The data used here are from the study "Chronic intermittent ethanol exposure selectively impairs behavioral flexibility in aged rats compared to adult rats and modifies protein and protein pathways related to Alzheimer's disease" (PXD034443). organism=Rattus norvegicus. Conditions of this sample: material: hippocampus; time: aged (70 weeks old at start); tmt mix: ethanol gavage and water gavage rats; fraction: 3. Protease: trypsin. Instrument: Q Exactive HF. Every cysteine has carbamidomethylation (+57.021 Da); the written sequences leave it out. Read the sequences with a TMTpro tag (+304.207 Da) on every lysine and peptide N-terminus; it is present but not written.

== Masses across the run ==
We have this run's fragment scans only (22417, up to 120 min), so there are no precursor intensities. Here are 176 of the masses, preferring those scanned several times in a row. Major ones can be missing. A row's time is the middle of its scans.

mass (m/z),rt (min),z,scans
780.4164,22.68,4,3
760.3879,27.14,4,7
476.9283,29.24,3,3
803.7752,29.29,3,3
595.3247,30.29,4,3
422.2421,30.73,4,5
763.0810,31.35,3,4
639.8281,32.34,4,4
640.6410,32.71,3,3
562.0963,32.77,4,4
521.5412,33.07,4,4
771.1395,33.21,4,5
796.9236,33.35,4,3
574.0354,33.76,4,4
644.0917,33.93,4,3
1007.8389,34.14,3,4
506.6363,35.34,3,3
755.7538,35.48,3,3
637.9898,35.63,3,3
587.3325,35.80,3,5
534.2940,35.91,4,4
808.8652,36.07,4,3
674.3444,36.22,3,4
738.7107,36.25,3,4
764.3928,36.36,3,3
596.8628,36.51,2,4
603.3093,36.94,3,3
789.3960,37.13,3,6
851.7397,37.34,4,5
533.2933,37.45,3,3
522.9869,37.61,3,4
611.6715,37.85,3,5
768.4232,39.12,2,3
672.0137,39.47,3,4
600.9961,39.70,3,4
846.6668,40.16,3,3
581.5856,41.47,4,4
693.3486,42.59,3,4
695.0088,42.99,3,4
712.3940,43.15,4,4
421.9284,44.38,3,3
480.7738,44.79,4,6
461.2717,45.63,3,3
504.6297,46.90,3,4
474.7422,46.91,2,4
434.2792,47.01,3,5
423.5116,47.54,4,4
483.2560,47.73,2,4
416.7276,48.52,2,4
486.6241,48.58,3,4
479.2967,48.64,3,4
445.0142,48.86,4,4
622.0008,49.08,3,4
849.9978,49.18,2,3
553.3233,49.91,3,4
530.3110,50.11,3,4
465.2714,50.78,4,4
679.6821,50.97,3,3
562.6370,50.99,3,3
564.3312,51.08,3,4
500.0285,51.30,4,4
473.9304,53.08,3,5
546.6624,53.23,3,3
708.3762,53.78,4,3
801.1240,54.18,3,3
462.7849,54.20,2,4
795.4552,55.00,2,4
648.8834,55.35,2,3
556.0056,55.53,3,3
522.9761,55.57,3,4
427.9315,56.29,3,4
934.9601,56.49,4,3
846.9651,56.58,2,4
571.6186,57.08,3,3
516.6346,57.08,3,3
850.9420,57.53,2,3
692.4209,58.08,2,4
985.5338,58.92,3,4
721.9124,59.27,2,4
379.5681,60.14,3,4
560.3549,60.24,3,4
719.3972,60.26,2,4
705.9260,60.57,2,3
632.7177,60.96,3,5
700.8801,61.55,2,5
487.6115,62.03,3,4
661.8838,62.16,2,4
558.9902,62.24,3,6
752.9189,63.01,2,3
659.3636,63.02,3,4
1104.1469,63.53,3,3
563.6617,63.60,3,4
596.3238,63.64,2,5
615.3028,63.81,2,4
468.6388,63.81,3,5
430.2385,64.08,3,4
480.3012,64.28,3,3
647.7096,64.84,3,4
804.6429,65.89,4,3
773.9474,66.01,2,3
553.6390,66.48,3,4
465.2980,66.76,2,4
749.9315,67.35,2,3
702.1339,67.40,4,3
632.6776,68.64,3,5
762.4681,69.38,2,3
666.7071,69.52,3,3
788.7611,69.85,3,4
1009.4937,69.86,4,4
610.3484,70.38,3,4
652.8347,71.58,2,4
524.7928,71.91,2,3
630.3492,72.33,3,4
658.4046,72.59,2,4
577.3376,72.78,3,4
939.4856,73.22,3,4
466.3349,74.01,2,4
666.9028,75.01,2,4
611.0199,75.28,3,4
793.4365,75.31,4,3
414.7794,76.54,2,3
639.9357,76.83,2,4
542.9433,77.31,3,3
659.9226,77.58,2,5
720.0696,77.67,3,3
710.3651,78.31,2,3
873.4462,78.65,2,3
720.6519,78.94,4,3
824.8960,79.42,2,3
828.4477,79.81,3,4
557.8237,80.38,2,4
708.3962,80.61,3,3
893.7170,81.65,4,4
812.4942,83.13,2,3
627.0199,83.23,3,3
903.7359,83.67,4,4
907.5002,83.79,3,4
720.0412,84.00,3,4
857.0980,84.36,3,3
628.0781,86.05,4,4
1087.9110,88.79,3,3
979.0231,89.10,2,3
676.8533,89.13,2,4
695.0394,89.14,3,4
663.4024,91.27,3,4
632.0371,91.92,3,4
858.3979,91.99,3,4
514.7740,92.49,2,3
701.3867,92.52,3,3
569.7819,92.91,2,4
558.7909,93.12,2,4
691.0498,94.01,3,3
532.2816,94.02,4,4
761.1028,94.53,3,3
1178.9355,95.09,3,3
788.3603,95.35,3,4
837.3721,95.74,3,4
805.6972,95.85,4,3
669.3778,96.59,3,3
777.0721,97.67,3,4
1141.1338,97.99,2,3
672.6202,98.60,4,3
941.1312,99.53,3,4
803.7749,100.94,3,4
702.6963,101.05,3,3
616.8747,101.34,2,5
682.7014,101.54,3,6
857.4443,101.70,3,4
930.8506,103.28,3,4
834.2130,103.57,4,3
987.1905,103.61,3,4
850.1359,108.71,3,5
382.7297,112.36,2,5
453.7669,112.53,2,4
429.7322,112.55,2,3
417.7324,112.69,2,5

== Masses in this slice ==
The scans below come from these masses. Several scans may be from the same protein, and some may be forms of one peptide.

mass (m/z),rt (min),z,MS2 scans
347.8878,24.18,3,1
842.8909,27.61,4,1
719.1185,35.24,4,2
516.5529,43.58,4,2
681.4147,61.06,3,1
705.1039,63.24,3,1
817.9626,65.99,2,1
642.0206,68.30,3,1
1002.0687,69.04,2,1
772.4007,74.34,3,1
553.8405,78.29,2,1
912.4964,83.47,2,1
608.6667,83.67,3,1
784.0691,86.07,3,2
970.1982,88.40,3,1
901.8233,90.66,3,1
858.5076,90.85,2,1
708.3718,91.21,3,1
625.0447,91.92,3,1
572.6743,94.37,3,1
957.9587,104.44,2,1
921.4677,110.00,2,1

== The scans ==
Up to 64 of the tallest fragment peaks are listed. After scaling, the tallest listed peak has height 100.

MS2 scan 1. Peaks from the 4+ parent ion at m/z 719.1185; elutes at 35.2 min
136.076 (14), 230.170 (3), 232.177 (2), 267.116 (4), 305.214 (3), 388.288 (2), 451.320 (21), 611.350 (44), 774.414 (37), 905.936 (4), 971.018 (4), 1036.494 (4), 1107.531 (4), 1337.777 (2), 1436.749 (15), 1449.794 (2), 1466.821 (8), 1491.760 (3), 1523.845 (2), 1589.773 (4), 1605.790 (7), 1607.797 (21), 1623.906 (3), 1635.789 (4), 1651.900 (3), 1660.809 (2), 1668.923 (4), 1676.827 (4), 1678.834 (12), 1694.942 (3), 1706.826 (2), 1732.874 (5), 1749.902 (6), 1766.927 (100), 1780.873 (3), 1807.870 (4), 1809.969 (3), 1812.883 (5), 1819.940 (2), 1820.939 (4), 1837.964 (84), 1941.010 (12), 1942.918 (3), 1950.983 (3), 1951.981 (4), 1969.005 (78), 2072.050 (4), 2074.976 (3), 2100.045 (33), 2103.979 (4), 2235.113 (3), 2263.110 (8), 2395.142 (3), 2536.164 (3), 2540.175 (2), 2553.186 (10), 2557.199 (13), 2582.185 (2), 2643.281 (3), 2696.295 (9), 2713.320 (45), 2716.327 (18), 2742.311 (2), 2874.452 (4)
Peptide call: RSENKNEGQDAMMYCK - high, 99%
Source protein: Neuroplastin (Nptn, P97546)
Explained peaks: 1766.927 b10, 1837.964 b11, 1969.005 b12, 611.350 y2, 774.414 y3, 2100.045 b13, 451.320 y1, 136.076 immonium Y, 1941.010 a12, 1466.821 b7, 2263.110 b14, 1749.902 b10-NH3, 2072.050 a13, 1036.494 y5, 1820.939 b11-NH3, 1107.531 y6, 1951.981 b12-NH3, 305.214 cleaved tag, 2235.113 a14, 1809.969 a11, 1950.983 b12-H2O, 2395.142 y15-H2O, 1623.906 a9, 1651.900 b9, 1523.845 b8, 1819.940 b11-H2O, 1449.794 b7-NH3, 1337.777 b6

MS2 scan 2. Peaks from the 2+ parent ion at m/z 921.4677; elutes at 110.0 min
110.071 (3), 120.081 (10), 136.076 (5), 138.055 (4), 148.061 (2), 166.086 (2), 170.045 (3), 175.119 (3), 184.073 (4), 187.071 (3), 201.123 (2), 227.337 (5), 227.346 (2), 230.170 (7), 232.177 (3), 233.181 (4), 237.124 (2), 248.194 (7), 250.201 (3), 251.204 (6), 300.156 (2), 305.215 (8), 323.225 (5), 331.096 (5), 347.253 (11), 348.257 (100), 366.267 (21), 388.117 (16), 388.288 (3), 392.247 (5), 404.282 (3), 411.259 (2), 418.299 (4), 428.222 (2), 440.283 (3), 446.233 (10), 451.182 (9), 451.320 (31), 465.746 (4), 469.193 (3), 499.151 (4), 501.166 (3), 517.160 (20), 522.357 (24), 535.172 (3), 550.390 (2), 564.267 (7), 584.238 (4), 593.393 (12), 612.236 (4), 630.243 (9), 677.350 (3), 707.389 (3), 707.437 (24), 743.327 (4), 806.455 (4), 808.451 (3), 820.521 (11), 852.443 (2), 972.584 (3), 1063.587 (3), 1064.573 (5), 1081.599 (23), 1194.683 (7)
Peptide call: not identified

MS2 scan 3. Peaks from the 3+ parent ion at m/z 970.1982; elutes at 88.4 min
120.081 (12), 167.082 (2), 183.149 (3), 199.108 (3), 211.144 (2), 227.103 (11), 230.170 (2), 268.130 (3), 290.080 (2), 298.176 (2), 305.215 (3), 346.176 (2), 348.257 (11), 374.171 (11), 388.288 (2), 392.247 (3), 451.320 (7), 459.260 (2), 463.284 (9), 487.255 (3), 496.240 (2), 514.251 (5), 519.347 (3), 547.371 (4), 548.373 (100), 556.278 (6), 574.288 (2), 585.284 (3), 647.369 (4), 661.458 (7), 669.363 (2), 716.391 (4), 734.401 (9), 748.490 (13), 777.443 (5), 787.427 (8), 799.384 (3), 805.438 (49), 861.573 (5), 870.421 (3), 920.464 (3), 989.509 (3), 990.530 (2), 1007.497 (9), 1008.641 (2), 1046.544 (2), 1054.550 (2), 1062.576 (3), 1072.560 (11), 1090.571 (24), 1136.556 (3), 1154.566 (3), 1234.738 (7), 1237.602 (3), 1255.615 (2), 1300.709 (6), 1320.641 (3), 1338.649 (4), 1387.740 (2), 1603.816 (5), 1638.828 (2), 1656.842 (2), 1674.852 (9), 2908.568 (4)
Peptide call: SAPSSAPSTPLSTDAPEFLSIPK - high, 99%
Source protein: Phosphatidylinositol transfer protein, cytoplasmic 1 (Pitpnc1, A0A8I6A182)
Explained peaks: 548.373 y2, 805.438 b6, 1090.571 b9, 748.490 y4, 120.081 immonium F, 374.171 internal PEF, 227.103 internal PE, 1072.560 b9-H2O, 463.284 b2, 734.401 b5, 1674.852 b15, 787.427 b6-H2O, 661.458 y3, 451.320 y1, 1234.738 y8, 1300.709 b11, 777.443 a6, 1603.816 b14, 514.251 internal PLSTD, 861.573 y5, 2908.568 precursor, 716.391 b5-H2O, 647.369 b4, 392.247 b1, 305.215 cleaved tag, 487.255 internal PEFL, 1062.576 a9, 585.284 internal PLSTDA, 183.149 internal PL-CO, 199.108 internal TP, 1008.641 y6, 574.288 internal PEFLS, 211.144 internal PL, 298.176 internal PLS, 1387.740 b12, 1656.842 b15-H2O

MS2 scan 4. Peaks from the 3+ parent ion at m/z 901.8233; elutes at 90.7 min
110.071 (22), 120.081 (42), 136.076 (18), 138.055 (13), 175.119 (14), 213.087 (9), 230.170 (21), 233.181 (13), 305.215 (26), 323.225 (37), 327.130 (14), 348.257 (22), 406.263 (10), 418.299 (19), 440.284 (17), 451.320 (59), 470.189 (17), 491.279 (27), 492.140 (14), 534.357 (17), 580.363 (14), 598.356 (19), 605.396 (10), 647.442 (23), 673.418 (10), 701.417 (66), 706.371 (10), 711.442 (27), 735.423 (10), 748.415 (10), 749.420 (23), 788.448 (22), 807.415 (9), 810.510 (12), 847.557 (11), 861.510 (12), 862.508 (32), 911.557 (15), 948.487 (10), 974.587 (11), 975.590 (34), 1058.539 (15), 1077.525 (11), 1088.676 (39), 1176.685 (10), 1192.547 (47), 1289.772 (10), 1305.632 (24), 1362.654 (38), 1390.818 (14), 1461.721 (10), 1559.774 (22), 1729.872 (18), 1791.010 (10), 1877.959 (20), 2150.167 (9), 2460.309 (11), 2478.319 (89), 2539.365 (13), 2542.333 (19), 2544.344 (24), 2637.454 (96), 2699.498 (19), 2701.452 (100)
Peptide call: GEPISCEDLGVSGALTVLM[+15.9949]K picked at isotope +3 - high, 99%
Source protein: C-1-tetrahydrofolate synthase, cytoplasmic (Mthfd1, P27653)
Explained peaks: 701.417 b4, 451.320 y1, 1192.547 b8, 1362.654 b10, 491.279 b2, 711.442 y3, 305.215 cleaved tag, 1305.632 b9, 647.442 y3-CH4SO, 788.448 b5, 598.356 y2, 534.357 y2-CH4SO, 911.557 y5, 492.140 internal SCED, 810.510 y4, 1077.525 b7, 847.557 y5-CH4SO, 948.487 b6, 673.418 a4, 1461.721 b11

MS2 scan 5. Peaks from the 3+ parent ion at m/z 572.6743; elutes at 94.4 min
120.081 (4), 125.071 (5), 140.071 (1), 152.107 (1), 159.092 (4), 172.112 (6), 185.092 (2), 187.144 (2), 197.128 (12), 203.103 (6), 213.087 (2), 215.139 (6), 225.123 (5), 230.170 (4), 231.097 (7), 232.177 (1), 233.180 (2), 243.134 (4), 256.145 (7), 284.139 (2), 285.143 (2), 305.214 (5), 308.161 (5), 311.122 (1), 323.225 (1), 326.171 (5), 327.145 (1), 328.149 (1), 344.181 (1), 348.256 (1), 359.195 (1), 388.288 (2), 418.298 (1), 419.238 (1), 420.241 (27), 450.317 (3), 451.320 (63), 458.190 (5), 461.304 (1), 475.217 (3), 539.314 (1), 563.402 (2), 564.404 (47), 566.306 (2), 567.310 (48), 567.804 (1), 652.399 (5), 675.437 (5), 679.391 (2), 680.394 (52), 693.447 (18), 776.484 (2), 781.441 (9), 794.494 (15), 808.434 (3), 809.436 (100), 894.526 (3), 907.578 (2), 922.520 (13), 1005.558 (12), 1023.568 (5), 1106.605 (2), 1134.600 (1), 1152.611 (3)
Peptide call: N[+0.9840]FLELTELK - high, 99%
Source protein: V-type proton ATPase 116 kDa subunit a 1 (Atp6v0a1, P25286)
Explained peaks: 809.436 b4, 451.320 y1, 680.394 b3, 567.310 b2, 564.404 y2, 420.241 b1, 693.447 y3, 794.494 y4, 922.520 b5, 197.128 internal LT-H2O, 1005.558 b6-H2O, 781.441 a4, 231.097 internal TE, 203.103 internal TE-CO, 215.139 internal LT, 305.214 cleaved tag, 652.399 a3, 675.437 y3-H2O, 225.123 internal LE-H2O, 1023.568 b6, 326.171 internal ELT-H2O, 243.134 internal LE, 120.081 immonium F, 1152.611 b7, 894.526 a5, 213.087 internal TE-H2O, 776.484 y4-H2O, 907.578 y5, 187.144 internal LT-CO, 1134.600 b7-H2O, 344.181 internal ELT, 539.314 a2

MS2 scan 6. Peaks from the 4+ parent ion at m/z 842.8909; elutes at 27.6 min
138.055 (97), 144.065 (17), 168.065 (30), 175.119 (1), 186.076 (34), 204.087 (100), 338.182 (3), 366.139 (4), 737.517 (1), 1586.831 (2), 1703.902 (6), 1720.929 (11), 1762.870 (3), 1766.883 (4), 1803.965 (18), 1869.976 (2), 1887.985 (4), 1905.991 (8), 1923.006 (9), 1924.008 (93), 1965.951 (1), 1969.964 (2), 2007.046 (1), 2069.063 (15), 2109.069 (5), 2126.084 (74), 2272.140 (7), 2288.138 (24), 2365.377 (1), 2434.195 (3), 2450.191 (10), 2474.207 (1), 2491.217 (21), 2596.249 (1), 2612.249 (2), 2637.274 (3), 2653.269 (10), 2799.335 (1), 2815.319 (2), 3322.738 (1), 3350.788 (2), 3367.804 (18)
Peptide call: KNASNMEYR plus an N-glycan near 1648 Da; its composition is open - fairly high, 90%
Source protein: Neuroplastin (Nptn, P97546)
Explained peaks: 204.087 HexNAc oxonium, 138.055 HexNAc fragment oxonium, 1924.008 Y1, 186.076 HexNAc-H2O oxonium, 168.065 HexNAc-2H2O oxonium, 144.065 HexNAc fragment oxonium, 1720.929 Y0, 366.139 HexHexNAc oxonium, 338.182 y2, 175.119 y1, 737.517 b1

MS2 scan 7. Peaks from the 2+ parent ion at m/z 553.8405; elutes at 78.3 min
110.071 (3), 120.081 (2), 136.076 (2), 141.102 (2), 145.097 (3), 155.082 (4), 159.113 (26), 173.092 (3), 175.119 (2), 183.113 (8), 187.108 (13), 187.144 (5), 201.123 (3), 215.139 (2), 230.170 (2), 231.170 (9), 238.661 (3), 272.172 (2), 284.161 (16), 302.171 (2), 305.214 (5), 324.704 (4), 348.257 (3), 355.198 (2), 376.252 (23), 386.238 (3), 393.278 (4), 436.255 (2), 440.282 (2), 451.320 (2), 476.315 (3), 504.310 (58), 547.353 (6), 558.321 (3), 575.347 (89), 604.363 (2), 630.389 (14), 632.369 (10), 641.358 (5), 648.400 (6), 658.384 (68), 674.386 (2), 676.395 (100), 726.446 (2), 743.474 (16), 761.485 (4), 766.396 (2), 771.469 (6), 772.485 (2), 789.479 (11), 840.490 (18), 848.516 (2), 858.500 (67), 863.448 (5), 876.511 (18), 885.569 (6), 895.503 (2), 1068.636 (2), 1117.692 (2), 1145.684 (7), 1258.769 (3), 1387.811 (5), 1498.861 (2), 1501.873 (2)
Peptide call: AQATISVL - high, 98%
Source protein: Neuroplastin (Nptn, P97546)
Explained peaks: 676.395 b4, 575.347 b3, 658.384 b4-H2O, 858.500 b6-H2O, 504.310 b2, 159.113 internal SV-CO, 376.252 b1, 876.511 b6, 284.161 internal TIS-H2O, 187.108 internal SV, 789.479 b5, 231.170 y2, 183.113 internal IS-H2O, 648.400 a4, 547.353 a3, 771.469 b5-H2O, 305.214 cleaved tag, 187.144 internal TI-CO, 761.485 a5, 155.082 internal AT-H2O, 201.123 internal IS, 348.257 a1, 558.321 b3-NH3, 145.097 internal AT-CO, 173.092 internal AT, 476.315 a2, 848.516 a6, 302.171 internal TIS, 215.139 internal TI

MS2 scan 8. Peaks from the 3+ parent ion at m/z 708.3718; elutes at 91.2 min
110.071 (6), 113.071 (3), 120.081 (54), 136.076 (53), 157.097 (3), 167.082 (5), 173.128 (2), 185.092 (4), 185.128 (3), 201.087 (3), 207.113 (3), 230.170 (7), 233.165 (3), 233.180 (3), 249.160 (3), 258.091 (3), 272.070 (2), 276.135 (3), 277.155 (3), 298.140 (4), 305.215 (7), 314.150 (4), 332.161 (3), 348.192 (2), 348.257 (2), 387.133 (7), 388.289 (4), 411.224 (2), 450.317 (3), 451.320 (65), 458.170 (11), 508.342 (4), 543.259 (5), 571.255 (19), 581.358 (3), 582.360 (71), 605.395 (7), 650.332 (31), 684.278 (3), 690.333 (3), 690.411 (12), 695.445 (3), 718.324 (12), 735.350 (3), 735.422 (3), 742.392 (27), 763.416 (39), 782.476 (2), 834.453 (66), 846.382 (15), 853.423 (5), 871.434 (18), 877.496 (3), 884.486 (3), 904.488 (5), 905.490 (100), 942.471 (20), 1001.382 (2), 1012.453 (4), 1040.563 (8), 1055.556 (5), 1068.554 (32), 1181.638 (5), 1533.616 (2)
Peptide call: TDEIAAYLAECMK - high, 99%
Source protein: Ectonucleoside triphosphate diphosphohydrolase 1 (Entpd1, P97687)
Explained peaks: 905.490 b6, 582.360 y2, 834.453 b5, 451.320 y1, 136.076 immonium Y, 763.416 b4, 1068.554 b7, 650.332 b3, 742.392 y3, 942.471 y5, 871.434 y4, 1040.563 a7, 305.215 cleaved tag, 1181.638 b8, 853.423 y4-H2O, 1055.556 y6, 877.496 a6, 185.128 internal IA, 201.087 internal AE, 249.160 internal YL-CO, 735.422 a4, 277.155 internal YL, 348.192 internal AYL

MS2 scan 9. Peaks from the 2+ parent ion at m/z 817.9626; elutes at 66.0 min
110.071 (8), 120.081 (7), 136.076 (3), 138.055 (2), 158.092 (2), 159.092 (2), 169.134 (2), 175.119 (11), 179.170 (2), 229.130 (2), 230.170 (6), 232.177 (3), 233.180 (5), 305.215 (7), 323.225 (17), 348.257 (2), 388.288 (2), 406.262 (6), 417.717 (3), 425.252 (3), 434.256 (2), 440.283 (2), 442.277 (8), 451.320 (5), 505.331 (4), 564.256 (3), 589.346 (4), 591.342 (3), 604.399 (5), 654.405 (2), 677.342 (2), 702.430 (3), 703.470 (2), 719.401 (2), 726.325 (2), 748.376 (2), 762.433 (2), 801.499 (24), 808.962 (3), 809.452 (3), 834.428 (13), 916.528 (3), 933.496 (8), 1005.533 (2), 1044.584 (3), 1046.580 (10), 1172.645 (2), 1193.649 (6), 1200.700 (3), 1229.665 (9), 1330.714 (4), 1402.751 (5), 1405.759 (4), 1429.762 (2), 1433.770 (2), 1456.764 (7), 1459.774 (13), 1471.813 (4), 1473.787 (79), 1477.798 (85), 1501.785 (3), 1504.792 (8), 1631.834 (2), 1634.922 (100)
Peptide call: TGQQDVLFPVAR - high, 99%
Source protein: Alanine--tRNA ligase, mitochondrial (Aars2, D3ZX08)
Explained peaks: 1634.922 precursor, 801.499 y7, 834.428 b5, 175.119 y1, 1046.580 b7, 1229.665 y11, 442.277 y4, 933.496 b6, 305.215 cleaved tag, 120.081 immonium F, 1193.649 b8, 406.262 b1, 589.346 y5, 809.452 precursor-NH3++, 425.252 y4-NH3, 1044.584 y9, 916.528 y8, 702.430 y6, 808.962 precursor-H2O++, 591.342 b3, 719.401 b4, 1172.645 y10, 158.092 y1-NH3, 229.130 y2-NH3

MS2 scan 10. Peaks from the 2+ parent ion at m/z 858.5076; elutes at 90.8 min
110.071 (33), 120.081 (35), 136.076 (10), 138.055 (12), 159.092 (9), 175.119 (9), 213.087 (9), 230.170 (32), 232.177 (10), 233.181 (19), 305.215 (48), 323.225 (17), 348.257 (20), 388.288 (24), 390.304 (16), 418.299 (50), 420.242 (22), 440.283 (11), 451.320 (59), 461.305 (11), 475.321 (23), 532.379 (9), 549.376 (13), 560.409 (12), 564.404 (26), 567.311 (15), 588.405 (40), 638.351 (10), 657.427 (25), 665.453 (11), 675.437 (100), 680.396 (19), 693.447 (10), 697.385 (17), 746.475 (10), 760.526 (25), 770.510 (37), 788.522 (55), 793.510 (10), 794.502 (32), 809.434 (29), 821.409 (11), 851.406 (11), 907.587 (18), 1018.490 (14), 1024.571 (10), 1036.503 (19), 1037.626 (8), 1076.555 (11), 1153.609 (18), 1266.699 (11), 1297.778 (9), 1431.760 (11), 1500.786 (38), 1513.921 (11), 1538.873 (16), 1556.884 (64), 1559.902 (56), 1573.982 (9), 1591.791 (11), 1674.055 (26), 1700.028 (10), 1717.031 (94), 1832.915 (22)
Same neutral mass as scan 5, in a different charge state, but 4 min earlier. Shared peaks include scan 5's b2, b3, b4, y1, y2, y3, y4 and y5.
Peptide call: N[+0.9840]FLELTELK - high, 99%
Source protein: V-type proton ATPase 116 kDa subunit a 1 (Atp6v0a1, P25286)
Explained peaks: 675.437 y3-H2O, 451.320 y1, 305.215 cleaved tag, 120.081 immonium F, 794.502 y4, 809.434 b4, 564.404 y2, 420.242 b1, 680.396 b3, 907.587 y5, 567.311 b2, 693.447 y3

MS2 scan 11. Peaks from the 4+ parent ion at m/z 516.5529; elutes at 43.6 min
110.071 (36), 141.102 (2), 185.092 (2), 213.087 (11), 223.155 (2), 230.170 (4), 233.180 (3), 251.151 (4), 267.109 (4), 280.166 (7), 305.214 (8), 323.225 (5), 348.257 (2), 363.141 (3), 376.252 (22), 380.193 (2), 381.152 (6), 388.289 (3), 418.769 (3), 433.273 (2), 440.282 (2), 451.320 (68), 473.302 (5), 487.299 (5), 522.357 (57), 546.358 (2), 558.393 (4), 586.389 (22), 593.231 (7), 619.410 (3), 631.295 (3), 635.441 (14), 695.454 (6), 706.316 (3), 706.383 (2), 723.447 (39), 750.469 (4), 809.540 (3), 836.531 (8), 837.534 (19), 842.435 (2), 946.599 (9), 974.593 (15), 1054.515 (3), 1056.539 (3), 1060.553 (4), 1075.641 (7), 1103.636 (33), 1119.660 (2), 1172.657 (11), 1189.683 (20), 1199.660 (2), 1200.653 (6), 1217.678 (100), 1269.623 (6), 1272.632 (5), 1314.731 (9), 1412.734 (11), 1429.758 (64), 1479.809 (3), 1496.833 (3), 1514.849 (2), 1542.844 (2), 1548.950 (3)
Peptide call: APLHLHENPDLAK - high, 99%
Source protein: NCK associated protein 1 like (Nckap1l, A0ABK0L3V1)
Explained peaks: 451.320 y1, 522.357 y2, 723.447 b4, 110.071 immonium H, 376.252 b1, 586.389 b3, 635.441 y3, 836.531 b5, 305.214 cleaved tag, 695.454 a4, 381.152 internal HEN, 487.299 b6++, 473.302 b2, 558.393 a3, 750.469 y4, 363.141 internal HEN-H2O, 418.769 b5++, 348.257 a1, 380.193 internal LHE, 1199.660 b8-NH3

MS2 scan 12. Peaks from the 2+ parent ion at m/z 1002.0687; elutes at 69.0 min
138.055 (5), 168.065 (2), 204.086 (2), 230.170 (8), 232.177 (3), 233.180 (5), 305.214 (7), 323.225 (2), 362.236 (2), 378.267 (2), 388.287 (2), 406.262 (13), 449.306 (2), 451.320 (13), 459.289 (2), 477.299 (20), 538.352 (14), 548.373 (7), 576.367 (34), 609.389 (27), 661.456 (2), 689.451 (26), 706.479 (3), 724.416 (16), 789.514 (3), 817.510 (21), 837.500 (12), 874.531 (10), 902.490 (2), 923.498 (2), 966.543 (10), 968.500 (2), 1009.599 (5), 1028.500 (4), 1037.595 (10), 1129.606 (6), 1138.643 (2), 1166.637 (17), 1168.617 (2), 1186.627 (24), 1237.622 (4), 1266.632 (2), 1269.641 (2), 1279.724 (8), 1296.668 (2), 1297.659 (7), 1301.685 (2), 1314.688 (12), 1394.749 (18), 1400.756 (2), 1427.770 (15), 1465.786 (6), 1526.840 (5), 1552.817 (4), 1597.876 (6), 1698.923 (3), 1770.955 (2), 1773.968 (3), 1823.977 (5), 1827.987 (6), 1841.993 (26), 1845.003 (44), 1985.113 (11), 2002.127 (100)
Peptide call: TAVLQGYEIDASK - high, 99%
Source protein: Teneurin transmembrane protein 4 (Tenm4, A0ABK0LJN5)
Explained peaks: 576.367 b3, 609.389 y3, 689.451 b4, 1186.627 y8, 817.510 b5, 477.299 b2, 1394.749 b10, 1166.637 b8, 724.416 y4, 1427.770 y10, 538.352 y2, 451.320 y1, 406.262 b1, 837.500 y5, 1314.688 y9, 966.543 y6, 1037.595 b7, 874.531 b6, 1279.724 b9, 305.214 cleaved tag, 548.373 a3, 1297.659 y9-NH3, 1129.606 y7, 1465.786 b11, 1597.876 y12, 1526.840 y11, 1009.599 a7, 1552.817 b12, 789.514 a5, 449.306 a2, 661.456 a4, 1296.668 y9-H2O, 1138.643 a8, 459.289 b2-H2O, 378.267 a1, 1168.617 y8-H2O

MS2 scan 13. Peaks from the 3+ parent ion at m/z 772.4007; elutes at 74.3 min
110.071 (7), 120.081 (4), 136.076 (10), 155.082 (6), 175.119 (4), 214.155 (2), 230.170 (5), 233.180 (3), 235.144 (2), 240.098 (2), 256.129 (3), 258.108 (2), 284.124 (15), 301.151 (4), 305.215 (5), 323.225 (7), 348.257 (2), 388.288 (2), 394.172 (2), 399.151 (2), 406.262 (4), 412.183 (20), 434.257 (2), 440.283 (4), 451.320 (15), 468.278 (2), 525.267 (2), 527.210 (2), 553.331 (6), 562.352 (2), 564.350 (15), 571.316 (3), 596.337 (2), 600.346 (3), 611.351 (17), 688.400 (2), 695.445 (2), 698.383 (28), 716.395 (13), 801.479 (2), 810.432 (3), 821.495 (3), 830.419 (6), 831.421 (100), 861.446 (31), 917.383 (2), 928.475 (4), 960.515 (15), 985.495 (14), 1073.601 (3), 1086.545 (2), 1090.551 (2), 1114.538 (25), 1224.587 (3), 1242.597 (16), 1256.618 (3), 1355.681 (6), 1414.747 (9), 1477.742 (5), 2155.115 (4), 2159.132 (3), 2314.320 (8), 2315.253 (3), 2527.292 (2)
Peptide call: TFYDPGEQIVYSCK - high, 99%
Source protein: Beta-2-glycoprotein 1 (Apoh, A6HK92)
Explained peaks: 831.421 b4, 861.446 y4, 698.383 y3, 1114.538 b7, 412.183 internal PGEQ, 611.351 y2, 1242.597 b8, 960.515 y5, 284.124 internal PGE, 451.320 y1, 985.495 b6, 716.395 b3, 136.076 immonium Y, 1355.681 b9, 553.331 b2, 155.082 internal PG, 305.215 cleaved tag, 120.081 immonium F, 928.475 b5, 406.262 b1, 1224.587 b8-H2O, 1073.601 y6, 240.098 internal EQ-H2O, 1086.545 a7, 688.400 a3, 525.267 internal PGEQI, 399.151 internal DPGE, 258.108 internal EQ

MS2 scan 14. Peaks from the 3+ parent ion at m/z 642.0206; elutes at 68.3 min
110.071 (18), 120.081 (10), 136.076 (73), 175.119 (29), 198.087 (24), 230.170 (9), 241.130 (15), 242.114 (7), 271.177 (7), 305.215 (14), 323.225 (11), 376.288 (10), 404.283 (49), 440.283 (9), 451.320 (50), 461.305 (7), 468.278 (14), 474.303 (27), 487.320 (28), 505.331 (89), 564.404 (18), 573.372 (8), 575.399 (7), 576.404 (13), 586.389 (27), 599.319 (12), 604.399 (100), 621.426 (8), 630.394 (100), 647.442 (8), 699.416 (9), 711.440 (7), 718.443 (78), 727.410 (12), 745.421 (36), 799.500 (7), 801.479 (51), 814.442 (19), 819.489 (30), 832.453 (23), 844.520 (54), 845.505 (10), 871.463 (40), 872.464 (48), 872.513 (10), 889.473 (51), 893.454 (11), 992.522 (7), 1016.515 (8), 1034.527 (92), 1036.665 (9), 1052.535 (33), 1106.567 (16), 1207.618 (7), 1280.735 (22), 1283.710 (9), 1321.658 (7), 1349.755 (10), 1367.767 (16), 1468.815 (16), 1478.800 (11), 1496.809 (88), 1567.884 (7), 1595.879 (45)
Peptide call: VTVNTAYGSN[-17.0265]GVSVLR - medium, 75%
Source protein: Neuroplastin (Nptn, P97546), if the peptide is right
Explained peaks: 630.394 y6, 604.399 b3, 1034.527 y10, 505.331 b2, 718.443 b4, 136.076 immonium Y, 801.479 b5-H2O, 404.283 b1, 871.463 y9, 819.489 b5, 175.119 y1, 487.320 b2-H2O, 474.303 y4, 586.389 b3-H2O, 814.442 y8, 305.215 cleaved tag, 576.404 a3, 727.410 y7, 376.288 a1, 872.513 b6-H2O, 573.372 y5, 1016.515 y10-H2O, 271.177 y2-NH3

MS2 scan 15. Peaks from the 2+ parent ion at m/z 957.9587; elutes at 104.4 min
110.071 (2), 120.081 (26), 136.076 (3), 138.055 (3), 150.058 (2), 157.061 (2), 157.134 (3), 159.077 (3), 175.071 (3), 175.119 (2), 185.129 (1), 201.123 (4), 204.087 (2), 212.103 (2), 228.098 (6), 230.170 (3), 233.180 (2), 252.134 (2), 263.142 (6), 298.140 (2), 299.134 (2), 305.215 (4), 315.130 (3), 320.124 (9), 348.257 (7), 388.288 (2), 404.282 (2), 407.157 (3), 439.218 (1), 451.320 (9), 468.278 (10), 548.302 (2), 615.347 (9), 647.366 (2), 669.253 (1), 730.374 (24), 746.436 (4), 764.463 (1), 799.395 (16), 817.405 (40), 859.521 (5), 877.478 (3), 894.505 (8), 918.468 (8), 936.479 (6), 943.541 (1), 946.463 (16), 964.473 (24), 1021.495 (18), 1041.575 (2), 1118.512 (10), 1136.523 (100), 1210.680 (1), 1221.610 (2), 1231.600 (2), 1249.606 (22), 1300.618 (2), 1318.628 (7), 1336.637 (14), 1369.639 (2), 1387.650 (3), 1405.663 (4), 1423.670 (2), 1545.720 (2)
Peptide call: YFDSFGDLSSASAIM - high, 99%
Source protein: Hemoglobin subunit beta-1 (Hbb, P02091) (or a close relative)
Explained peaks: 1136.523 b7, 817.405 b4, 120.081 immonium F, 730.374 b3, 964.473 b5, 1249.606 b8, 1021.495 b6, 799.395 b4-H2O, 946.463 b5-H2O, 1336.637 b9, 468.278 b1, 1118.512 b7-H2O, 615.347 b2, 320.124 internal FGD, 1318.628 b9-H2O, 936.479 a5, 263.142 y2, 305.215 cleaved tag, 201.123 internal LS, 1405.663 b10-H2O, 159.077 internal SA, 407.157 internal DSFG, 157.134 internal AI-CO, 136.076 immonium Y, 175.071 internal SS, 150.058 y1, 1221.610 a8, 1231.600 b8-H2O, 157.061 internal SS-H2O, 1423.670 b10, 185.129 internal AI

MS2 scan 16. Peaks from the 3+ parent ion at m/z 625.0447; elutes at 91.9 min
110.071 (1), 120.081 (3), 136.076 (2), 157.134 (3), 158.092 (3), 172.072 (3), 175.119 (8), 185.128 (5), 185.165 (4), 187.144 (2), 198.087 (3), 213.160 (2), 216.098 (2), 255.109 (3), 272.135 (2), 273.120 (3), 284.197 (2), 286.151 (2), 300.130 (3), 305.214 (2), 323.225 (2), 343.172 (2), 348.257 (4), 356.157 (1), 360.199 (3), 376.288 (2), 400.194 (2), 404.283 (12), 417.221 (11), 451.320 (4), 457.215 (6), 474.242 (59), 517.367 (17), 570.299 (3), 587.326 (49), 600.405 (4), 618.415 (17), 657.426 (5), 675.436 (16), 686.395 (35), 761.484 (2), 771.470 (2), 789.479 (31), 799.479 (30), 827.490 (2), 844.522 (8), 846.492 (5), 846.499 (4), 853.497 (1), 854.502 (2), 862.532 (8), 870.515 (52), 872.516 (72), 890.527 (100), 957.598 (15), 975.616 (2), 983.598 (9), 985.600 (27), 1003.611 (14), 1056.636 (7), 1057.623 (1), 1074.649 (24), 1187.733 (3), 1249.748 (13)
Peptide call: VLTGNTIALVLGGGGAR - high, 99%
Source protein: Patatin-like phospholipase domain containing 6 (Pnpla6, M0R715)
Explained peaks: 890.527 b6, 872.516 b6-H2O, 474.242 y6, 870.515 y10, 587.326 y7, 686.395 y8, 789.479 b5, 799.479 y9, 985.600 b7-H2O, 1074.649 b8, 517.367 b2, 618.415 b3, 675.436 b4, 1003.611 b7, 404.283 b1, 417.221 y5, 983.598 y11, 862.532 a6, 175.119 y1, 1056.636 b8-H2O, 457.215 y6-NH3, 657.426 b4-H2O, 185.128 internal IA, 600.405 b3-H2O, 185.165 internal LV-CO, 158.092 y1-NH3, 255.109 internal TGN-H2O, 157.134 internal IA-CO, 1187.733 b9, 198.087 internal NT-H2O, 570.299 y7-NH3, 273.120 internal TGN, 360.199 y4, 172.072 internal GN, 343.172 y4-NH3, 305.214 cleaved tag, 975.616 a7, 400.194 y5-NH3, 284.197 internal ALV, 213.160 internal LV, 761.484 a5, 376.288 a1, 771.470 b5-H2O, 286.151 y3-NH3, 216.098 internal NT, 1057.623 b8-NH3, 853.497 y10-NH3

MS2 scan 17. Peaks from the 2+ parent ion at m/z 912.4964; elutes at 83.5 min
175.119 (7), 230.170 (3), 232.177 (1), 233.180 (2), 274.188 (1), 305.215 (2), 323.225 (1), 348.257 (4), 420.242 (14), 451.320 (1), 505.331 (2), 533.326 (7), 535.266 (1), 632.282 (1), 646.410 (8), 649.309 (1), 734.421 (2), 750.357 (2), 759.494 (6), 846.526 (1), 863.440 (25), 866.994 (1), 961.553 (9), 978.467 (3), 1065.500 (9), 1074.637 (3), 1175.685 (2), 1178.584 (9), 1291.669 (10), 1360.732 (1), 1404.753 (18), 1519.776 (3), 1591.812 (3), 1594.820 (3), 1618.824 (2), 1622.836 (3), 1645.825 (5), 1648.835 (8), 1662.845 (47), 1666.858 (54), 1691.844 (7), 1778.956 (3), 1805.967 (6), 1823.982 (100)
Peptide call: DILLSDLTNCTVR - high, 99%
Source protein: Tubulin-specific chaperone C (Tbcc, M0R7S2)
Explained peaks: 1823.982 precursor, 863.440 y7, 1404.753 y12, 420.242 b1, 1291.669 y11, 1178.584 y10, 961.553 b6, 1065.500 y9, 646.410 b3, 533.326 b2, 175.119 y1, 759.494 b4, 978.467 y8, 1074.637 b7, 1175.685 b8, 305.215 cleaved tag, 750.357 y6, 505.331 a2, 846.526 b5, 649.309 y5, 632.282 y5-NH3, 535.266 y4, 274.188 y2

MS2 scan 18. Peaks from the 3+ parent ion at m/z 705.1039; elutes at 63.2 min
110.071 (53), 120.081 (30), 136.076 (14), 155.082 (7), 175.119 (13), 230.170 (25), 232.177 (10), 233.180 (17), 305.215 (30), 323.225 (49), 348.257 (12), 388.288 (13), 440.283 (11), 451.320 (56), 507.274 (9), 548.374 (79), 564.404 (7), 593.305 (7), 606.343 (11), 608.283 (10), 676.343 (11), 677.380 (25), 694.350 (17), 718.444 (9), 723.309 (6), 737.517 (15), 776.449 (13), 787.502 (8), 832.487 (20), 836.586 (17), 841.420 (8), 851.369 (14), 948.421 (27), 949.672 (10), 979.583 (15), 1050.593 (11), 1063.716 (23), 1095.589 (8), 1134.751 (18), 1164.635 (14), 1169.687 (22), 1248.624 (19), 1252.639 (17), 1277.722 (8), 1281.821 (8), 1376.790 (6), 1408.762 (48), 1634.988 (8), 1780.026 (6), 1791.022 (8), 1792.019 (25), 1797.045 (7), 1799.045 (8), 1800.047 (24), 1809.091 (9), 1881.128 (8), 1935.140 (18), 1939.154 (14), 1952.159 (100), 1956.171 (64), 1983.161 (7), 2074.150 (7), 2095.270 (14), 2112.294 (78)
Peptide call: KVINAFND[-18.0106]GLK - fairly high, 90%
Source protein: Hemoglobin subunit beta-1 (Hbb, P02091) (or a close relative)
Explained peaks: 451.320 y1, 120.081 immonium F, 305.215 cleaved tag, 1063.716 b4, 832.487 y5, 1134.751 b5, 836.586 b2, 737.517 b1, 1164.635 y8, 1050.593 y7, 949.672 b3, 718.444 y4, 1277.722 y9, 1281.821 b6, 564.404 y2, 1376.790 y10

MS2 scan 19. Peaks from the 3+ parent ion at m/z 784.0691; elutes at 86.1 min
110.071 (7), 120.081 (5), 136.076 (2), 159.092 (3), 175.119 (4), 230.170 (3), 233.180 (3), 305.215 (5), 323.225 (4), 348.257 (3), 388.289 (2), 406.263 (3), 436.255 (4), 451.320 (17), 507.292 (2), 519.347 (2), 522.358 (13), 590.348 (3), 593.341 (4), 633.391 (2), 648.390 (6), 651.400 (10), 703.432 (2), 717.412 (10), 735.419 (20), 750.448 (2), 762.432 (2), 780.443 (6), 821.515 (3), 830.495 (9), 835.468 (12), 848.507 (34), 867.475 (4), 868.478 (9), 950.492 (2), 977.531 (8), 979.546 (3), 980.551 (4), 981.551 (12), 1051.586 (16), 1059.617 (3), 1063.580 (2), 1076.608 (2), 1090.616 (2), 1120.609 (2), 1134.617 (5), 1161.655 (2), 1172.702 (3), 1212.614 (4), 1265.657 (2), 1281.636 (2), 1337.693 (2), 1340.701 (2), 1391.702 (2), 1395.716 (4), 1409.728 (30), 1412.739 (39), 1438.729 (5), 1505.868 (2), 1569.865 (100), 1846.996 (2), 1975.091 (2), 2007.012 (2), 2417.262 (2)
Peptide call: TLESIMACCLSEEAK - high, 99%
Source protein: Guanine nucleotide-binding protein G(q) subunit alpha (Gnaq, P82471)
Explained peaks: 848.507 b5, 735.419 b4, 451.320 y1, 522.358 y2, 717.412 b4-H2O, 651.400 y3, 830.495 b5-H2O, 780.443 y4, 648.390 b3, 305.215 cleaved tag, 867.475 y5, 980.551 y6, 406.263 b1, 979.546 b6, 519.347 b2, 633.391 y3-H2O, 762.432 y4-H2O

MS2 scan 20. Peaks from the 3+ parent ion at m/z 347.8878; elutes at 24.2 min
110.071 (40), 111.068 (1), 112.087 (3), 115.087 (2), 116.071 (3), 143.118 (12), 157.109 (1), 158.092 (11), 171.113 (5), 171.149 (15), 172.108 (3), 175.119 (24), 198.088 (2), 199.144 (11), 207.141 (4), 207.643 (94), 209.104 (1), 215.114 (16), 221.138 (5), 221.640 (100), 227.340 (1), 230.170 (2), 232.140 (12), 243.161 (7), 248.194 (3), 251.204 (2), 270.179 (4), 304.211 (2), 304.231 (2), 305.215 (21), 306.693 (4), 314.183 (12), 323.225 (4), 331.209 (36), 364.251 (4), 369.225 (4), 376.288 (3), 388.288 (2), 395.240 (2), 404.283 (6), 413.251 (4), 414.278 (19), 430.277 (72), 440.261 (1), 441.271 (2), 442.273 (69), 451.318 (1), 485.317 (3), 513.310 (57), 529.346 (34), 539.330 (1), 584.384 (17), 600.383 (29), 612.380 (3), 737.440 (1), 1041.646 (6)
Peptide call: HAVVVGR - high, 99%
Source protein: C-1-tetrahydrofolate synthase, cytoplasmic (Mthfd1, P27653)
Explained peaks: 221.640 b1++, 430.277 y4, 442.273 b1, 513.310 b2, 110.071 immonium H, 331.209 y3, 529.346 y5, 600.383 y6, 175.119 y1, 305.215 cleaved tag, 414.278 a1, 584.384 a3, 215.114 y2-NH3, 171.149 internal VV-CO, 232.140 y2, 143.118 internal AV-CO, 314.183 y3-NH3, 158.092 y1-NH3, 199.144 internal VV, 1041.646 precursor, 171.113 internal AV, 306.693 b3++, 270.179 internal AVV, 413.251 y4-NH3, 112.087 immonium R-NH3, 485.317 a2, 612.380 b3, 157.109 y1-H2O

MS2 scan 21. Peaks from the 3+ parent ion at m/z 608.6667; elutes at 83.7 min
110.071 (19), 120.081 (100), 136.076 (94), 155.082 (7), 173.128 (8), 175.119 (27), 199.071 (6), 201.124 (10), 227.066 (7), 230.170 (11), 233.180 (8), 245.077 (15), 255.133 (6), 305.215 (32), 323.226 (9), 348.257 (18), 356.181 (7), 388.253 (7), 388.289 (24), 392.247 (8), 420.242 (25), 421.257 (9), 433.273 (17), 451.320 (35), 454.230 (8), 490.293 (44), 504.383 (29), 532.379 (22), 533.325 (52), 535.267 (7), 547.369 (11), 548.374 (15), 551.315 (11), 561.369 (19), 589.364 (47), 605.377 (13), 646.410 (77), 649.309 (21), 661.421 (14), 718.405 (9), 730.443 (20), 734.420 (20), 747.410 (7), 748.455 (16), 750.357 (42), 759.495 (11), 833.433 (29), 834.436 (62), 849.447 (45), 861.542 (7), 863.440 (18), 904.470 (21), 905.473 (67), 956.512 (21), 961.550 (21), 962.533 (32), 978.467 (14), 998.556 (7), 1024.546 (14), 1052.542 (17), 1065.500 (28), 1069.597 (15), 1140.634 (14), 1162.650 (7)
The same neutral mass as scan 17, at another charge and at about the same time. The peaks in common include that scan's b6, y1, y4, y5, y6, y7, y8 and y9.
Peptide call: DILLSDLTNCTVR - high, 99%
Source protein: Tubulin-specific chaperone C (Tbcc, M0R7S2)
Explained peaks: 646.410 b3, 533.325 b2, 750.357 y6, 305.215 cleaved tag, 1065.500 y9, 175.119 y1, 420.242 b1, 649.309 y5, 961.550 b6, 863.440 y7, 978.467 y8, 759.495 b4, 392.247 a1, 535.267 y4

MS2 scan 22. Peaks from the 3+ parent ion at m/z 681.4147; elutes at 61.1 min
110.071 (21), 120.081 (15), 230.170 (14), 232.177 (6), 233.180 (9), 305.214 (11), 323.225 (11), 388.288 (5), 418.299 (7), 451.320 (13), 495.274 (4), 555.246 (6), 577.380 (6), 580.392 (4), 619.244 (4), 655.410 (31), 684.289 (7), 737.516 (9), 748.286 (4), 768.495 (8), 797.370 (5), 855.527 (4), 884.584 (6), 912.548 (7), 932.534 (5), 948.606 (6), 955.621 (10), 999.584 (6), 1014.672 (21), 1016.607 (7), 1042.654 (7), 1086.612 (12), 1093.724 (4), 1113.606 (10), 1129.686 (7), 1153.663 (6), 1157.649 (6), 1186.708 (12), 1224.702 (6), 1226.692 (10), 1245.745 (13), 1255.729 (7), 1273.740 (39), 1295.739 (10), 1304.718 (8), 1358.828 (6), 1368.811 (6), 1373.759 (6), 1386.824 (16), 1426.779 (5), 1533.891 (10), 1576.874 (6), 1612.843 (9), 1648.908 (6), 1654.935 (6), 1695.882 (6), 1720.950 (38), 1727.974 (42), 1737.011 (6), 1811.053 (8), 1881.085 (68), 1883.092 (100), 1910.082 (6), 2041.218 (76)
Peptide call: KFASSGSIFGK picked at isotope +1 - high, 99%
Source protein: Teneurin transmembrane protein 4 (Tenm4, A0ABK0LJN5)
Explained peaks: 2041.218 precursor, 1273.740 b7, 655.410 y3, 1386.824 b8, 120.081 immonium F, 1245.745 a7, 451.320 y1, 1086.612 y8, 1186.708 b6, 305.214 cleaved tag, 955.621 b3, 1533.891 b9, 737.516 b1, 1304.718 y10, 768.495 y4, 1042.654 b4, 1255.729 b7-H2O, 912.548 y6, 1129.686 b5, 999.584 y7, 1368.811 b8-H2O, 884.584 b2, 1358.828 a8, 1157.649 y9, 855.527 y5

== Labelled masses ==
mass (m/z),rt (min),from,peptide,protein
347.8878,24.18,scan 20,HAVVVGR,Mthfd1
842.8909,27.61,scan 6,KNASNMEYR plus an N-glycan near 1648 Da; its composition is open,Nptn
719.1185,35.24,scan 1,RSENKNEGQDAMMYCK,Nptn
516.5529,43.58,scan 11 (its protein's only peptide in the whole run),APLHLHENPDLAK,Nckap1l (rests on one peptide)
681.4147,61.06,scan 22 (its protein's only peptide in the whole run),KFASSGSIFGK picked at isotope +1,Tenm4 (rests on one peptide)
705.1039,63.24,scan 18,KVINAFND[-18.0106]GLK,Hbb (or a close relative)
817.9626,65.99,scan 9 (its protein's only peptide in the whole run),TGQQDVLFPVAR,Aars2 (rests on one peptide)
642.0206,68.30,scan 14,VTVNTAYGSN[-17.0265]GVSVLR (uncertain),"Nptn, if the peptide is right"
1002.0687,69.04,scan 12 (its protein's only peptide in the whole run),TAVLQGYEIDASK,Tenm4 (rests on one peptide)
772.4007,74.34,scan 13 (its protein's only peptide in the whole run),TFYDPGEQIVYSCK,Apoh (rests on one peptide)
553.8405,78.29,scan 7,AQATISVL,Nptn
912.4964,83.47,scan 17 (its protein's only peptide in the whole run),DILLSDLTNCTVR,Tbcc (rests on one peptide)
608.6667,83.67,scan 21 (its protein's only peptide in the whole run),DILLSDLTNCTVR,Tbcc (rests on one peptide)
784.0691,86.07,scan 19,TLESIMACCLSEEAK,Gnaq
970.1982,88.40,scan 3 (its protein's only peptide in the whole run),SAPSSAPSTPLSTDAPEFLSIPK,Pitpnc1 (rests on one peptide)
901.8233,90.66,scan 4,GEPISCEDLGVSGALTVLM[+15.9949]K picked at isotope +3,Mthfd1
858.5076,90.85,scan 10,N[+0.9840]FLELTELK,Atp6v0a1
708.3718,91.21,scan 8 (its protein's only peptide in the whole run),TDEIAAYLAECMK,Entpd1 (rests on one peptide)
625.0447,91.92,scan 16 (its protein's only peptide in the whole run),VLTGNTIALVLGGGGAR,Pnpla6 (rests on one peptide)
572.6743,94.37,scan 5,N[+0.9840]FLELTELK,Atp6v0a1
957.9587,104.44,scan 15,YFDSFGDLSSASAIM,Hbb (or a close relative)
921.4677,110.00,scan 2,unlabelled,-

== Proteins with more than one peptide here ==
- Scans 1, 6 and 7: 3 peptides of Neuroplastin (Nptn, P97546). These scans cover residues 138-145, 195-203 and 244-259 of its 393 residues. Scan 14 may belong here too.
- Scans 4 and 20: 2 peptides of C-1-tetrahydrofolate synthase, cytoplasmic (Mthfd1, P27653). These scans cover residues 167-173 and 597-616 of its 935 residues.
- Scans 12 and 22: 2 peptides of Teneurin transmembrane protein 4 (Tenm4, A0ABK0LJN5). These scans cover residues 1250-1262 and 2653-2663 of its 2864 residues.
- Scans 15 and 18: 2 peptides of Hemoglobin subunit beta-1 (Hbb, P02091). These scans cover residues 42-56 and 67-77 of its 147 residues. 1 of the peptides could also come from a close relative.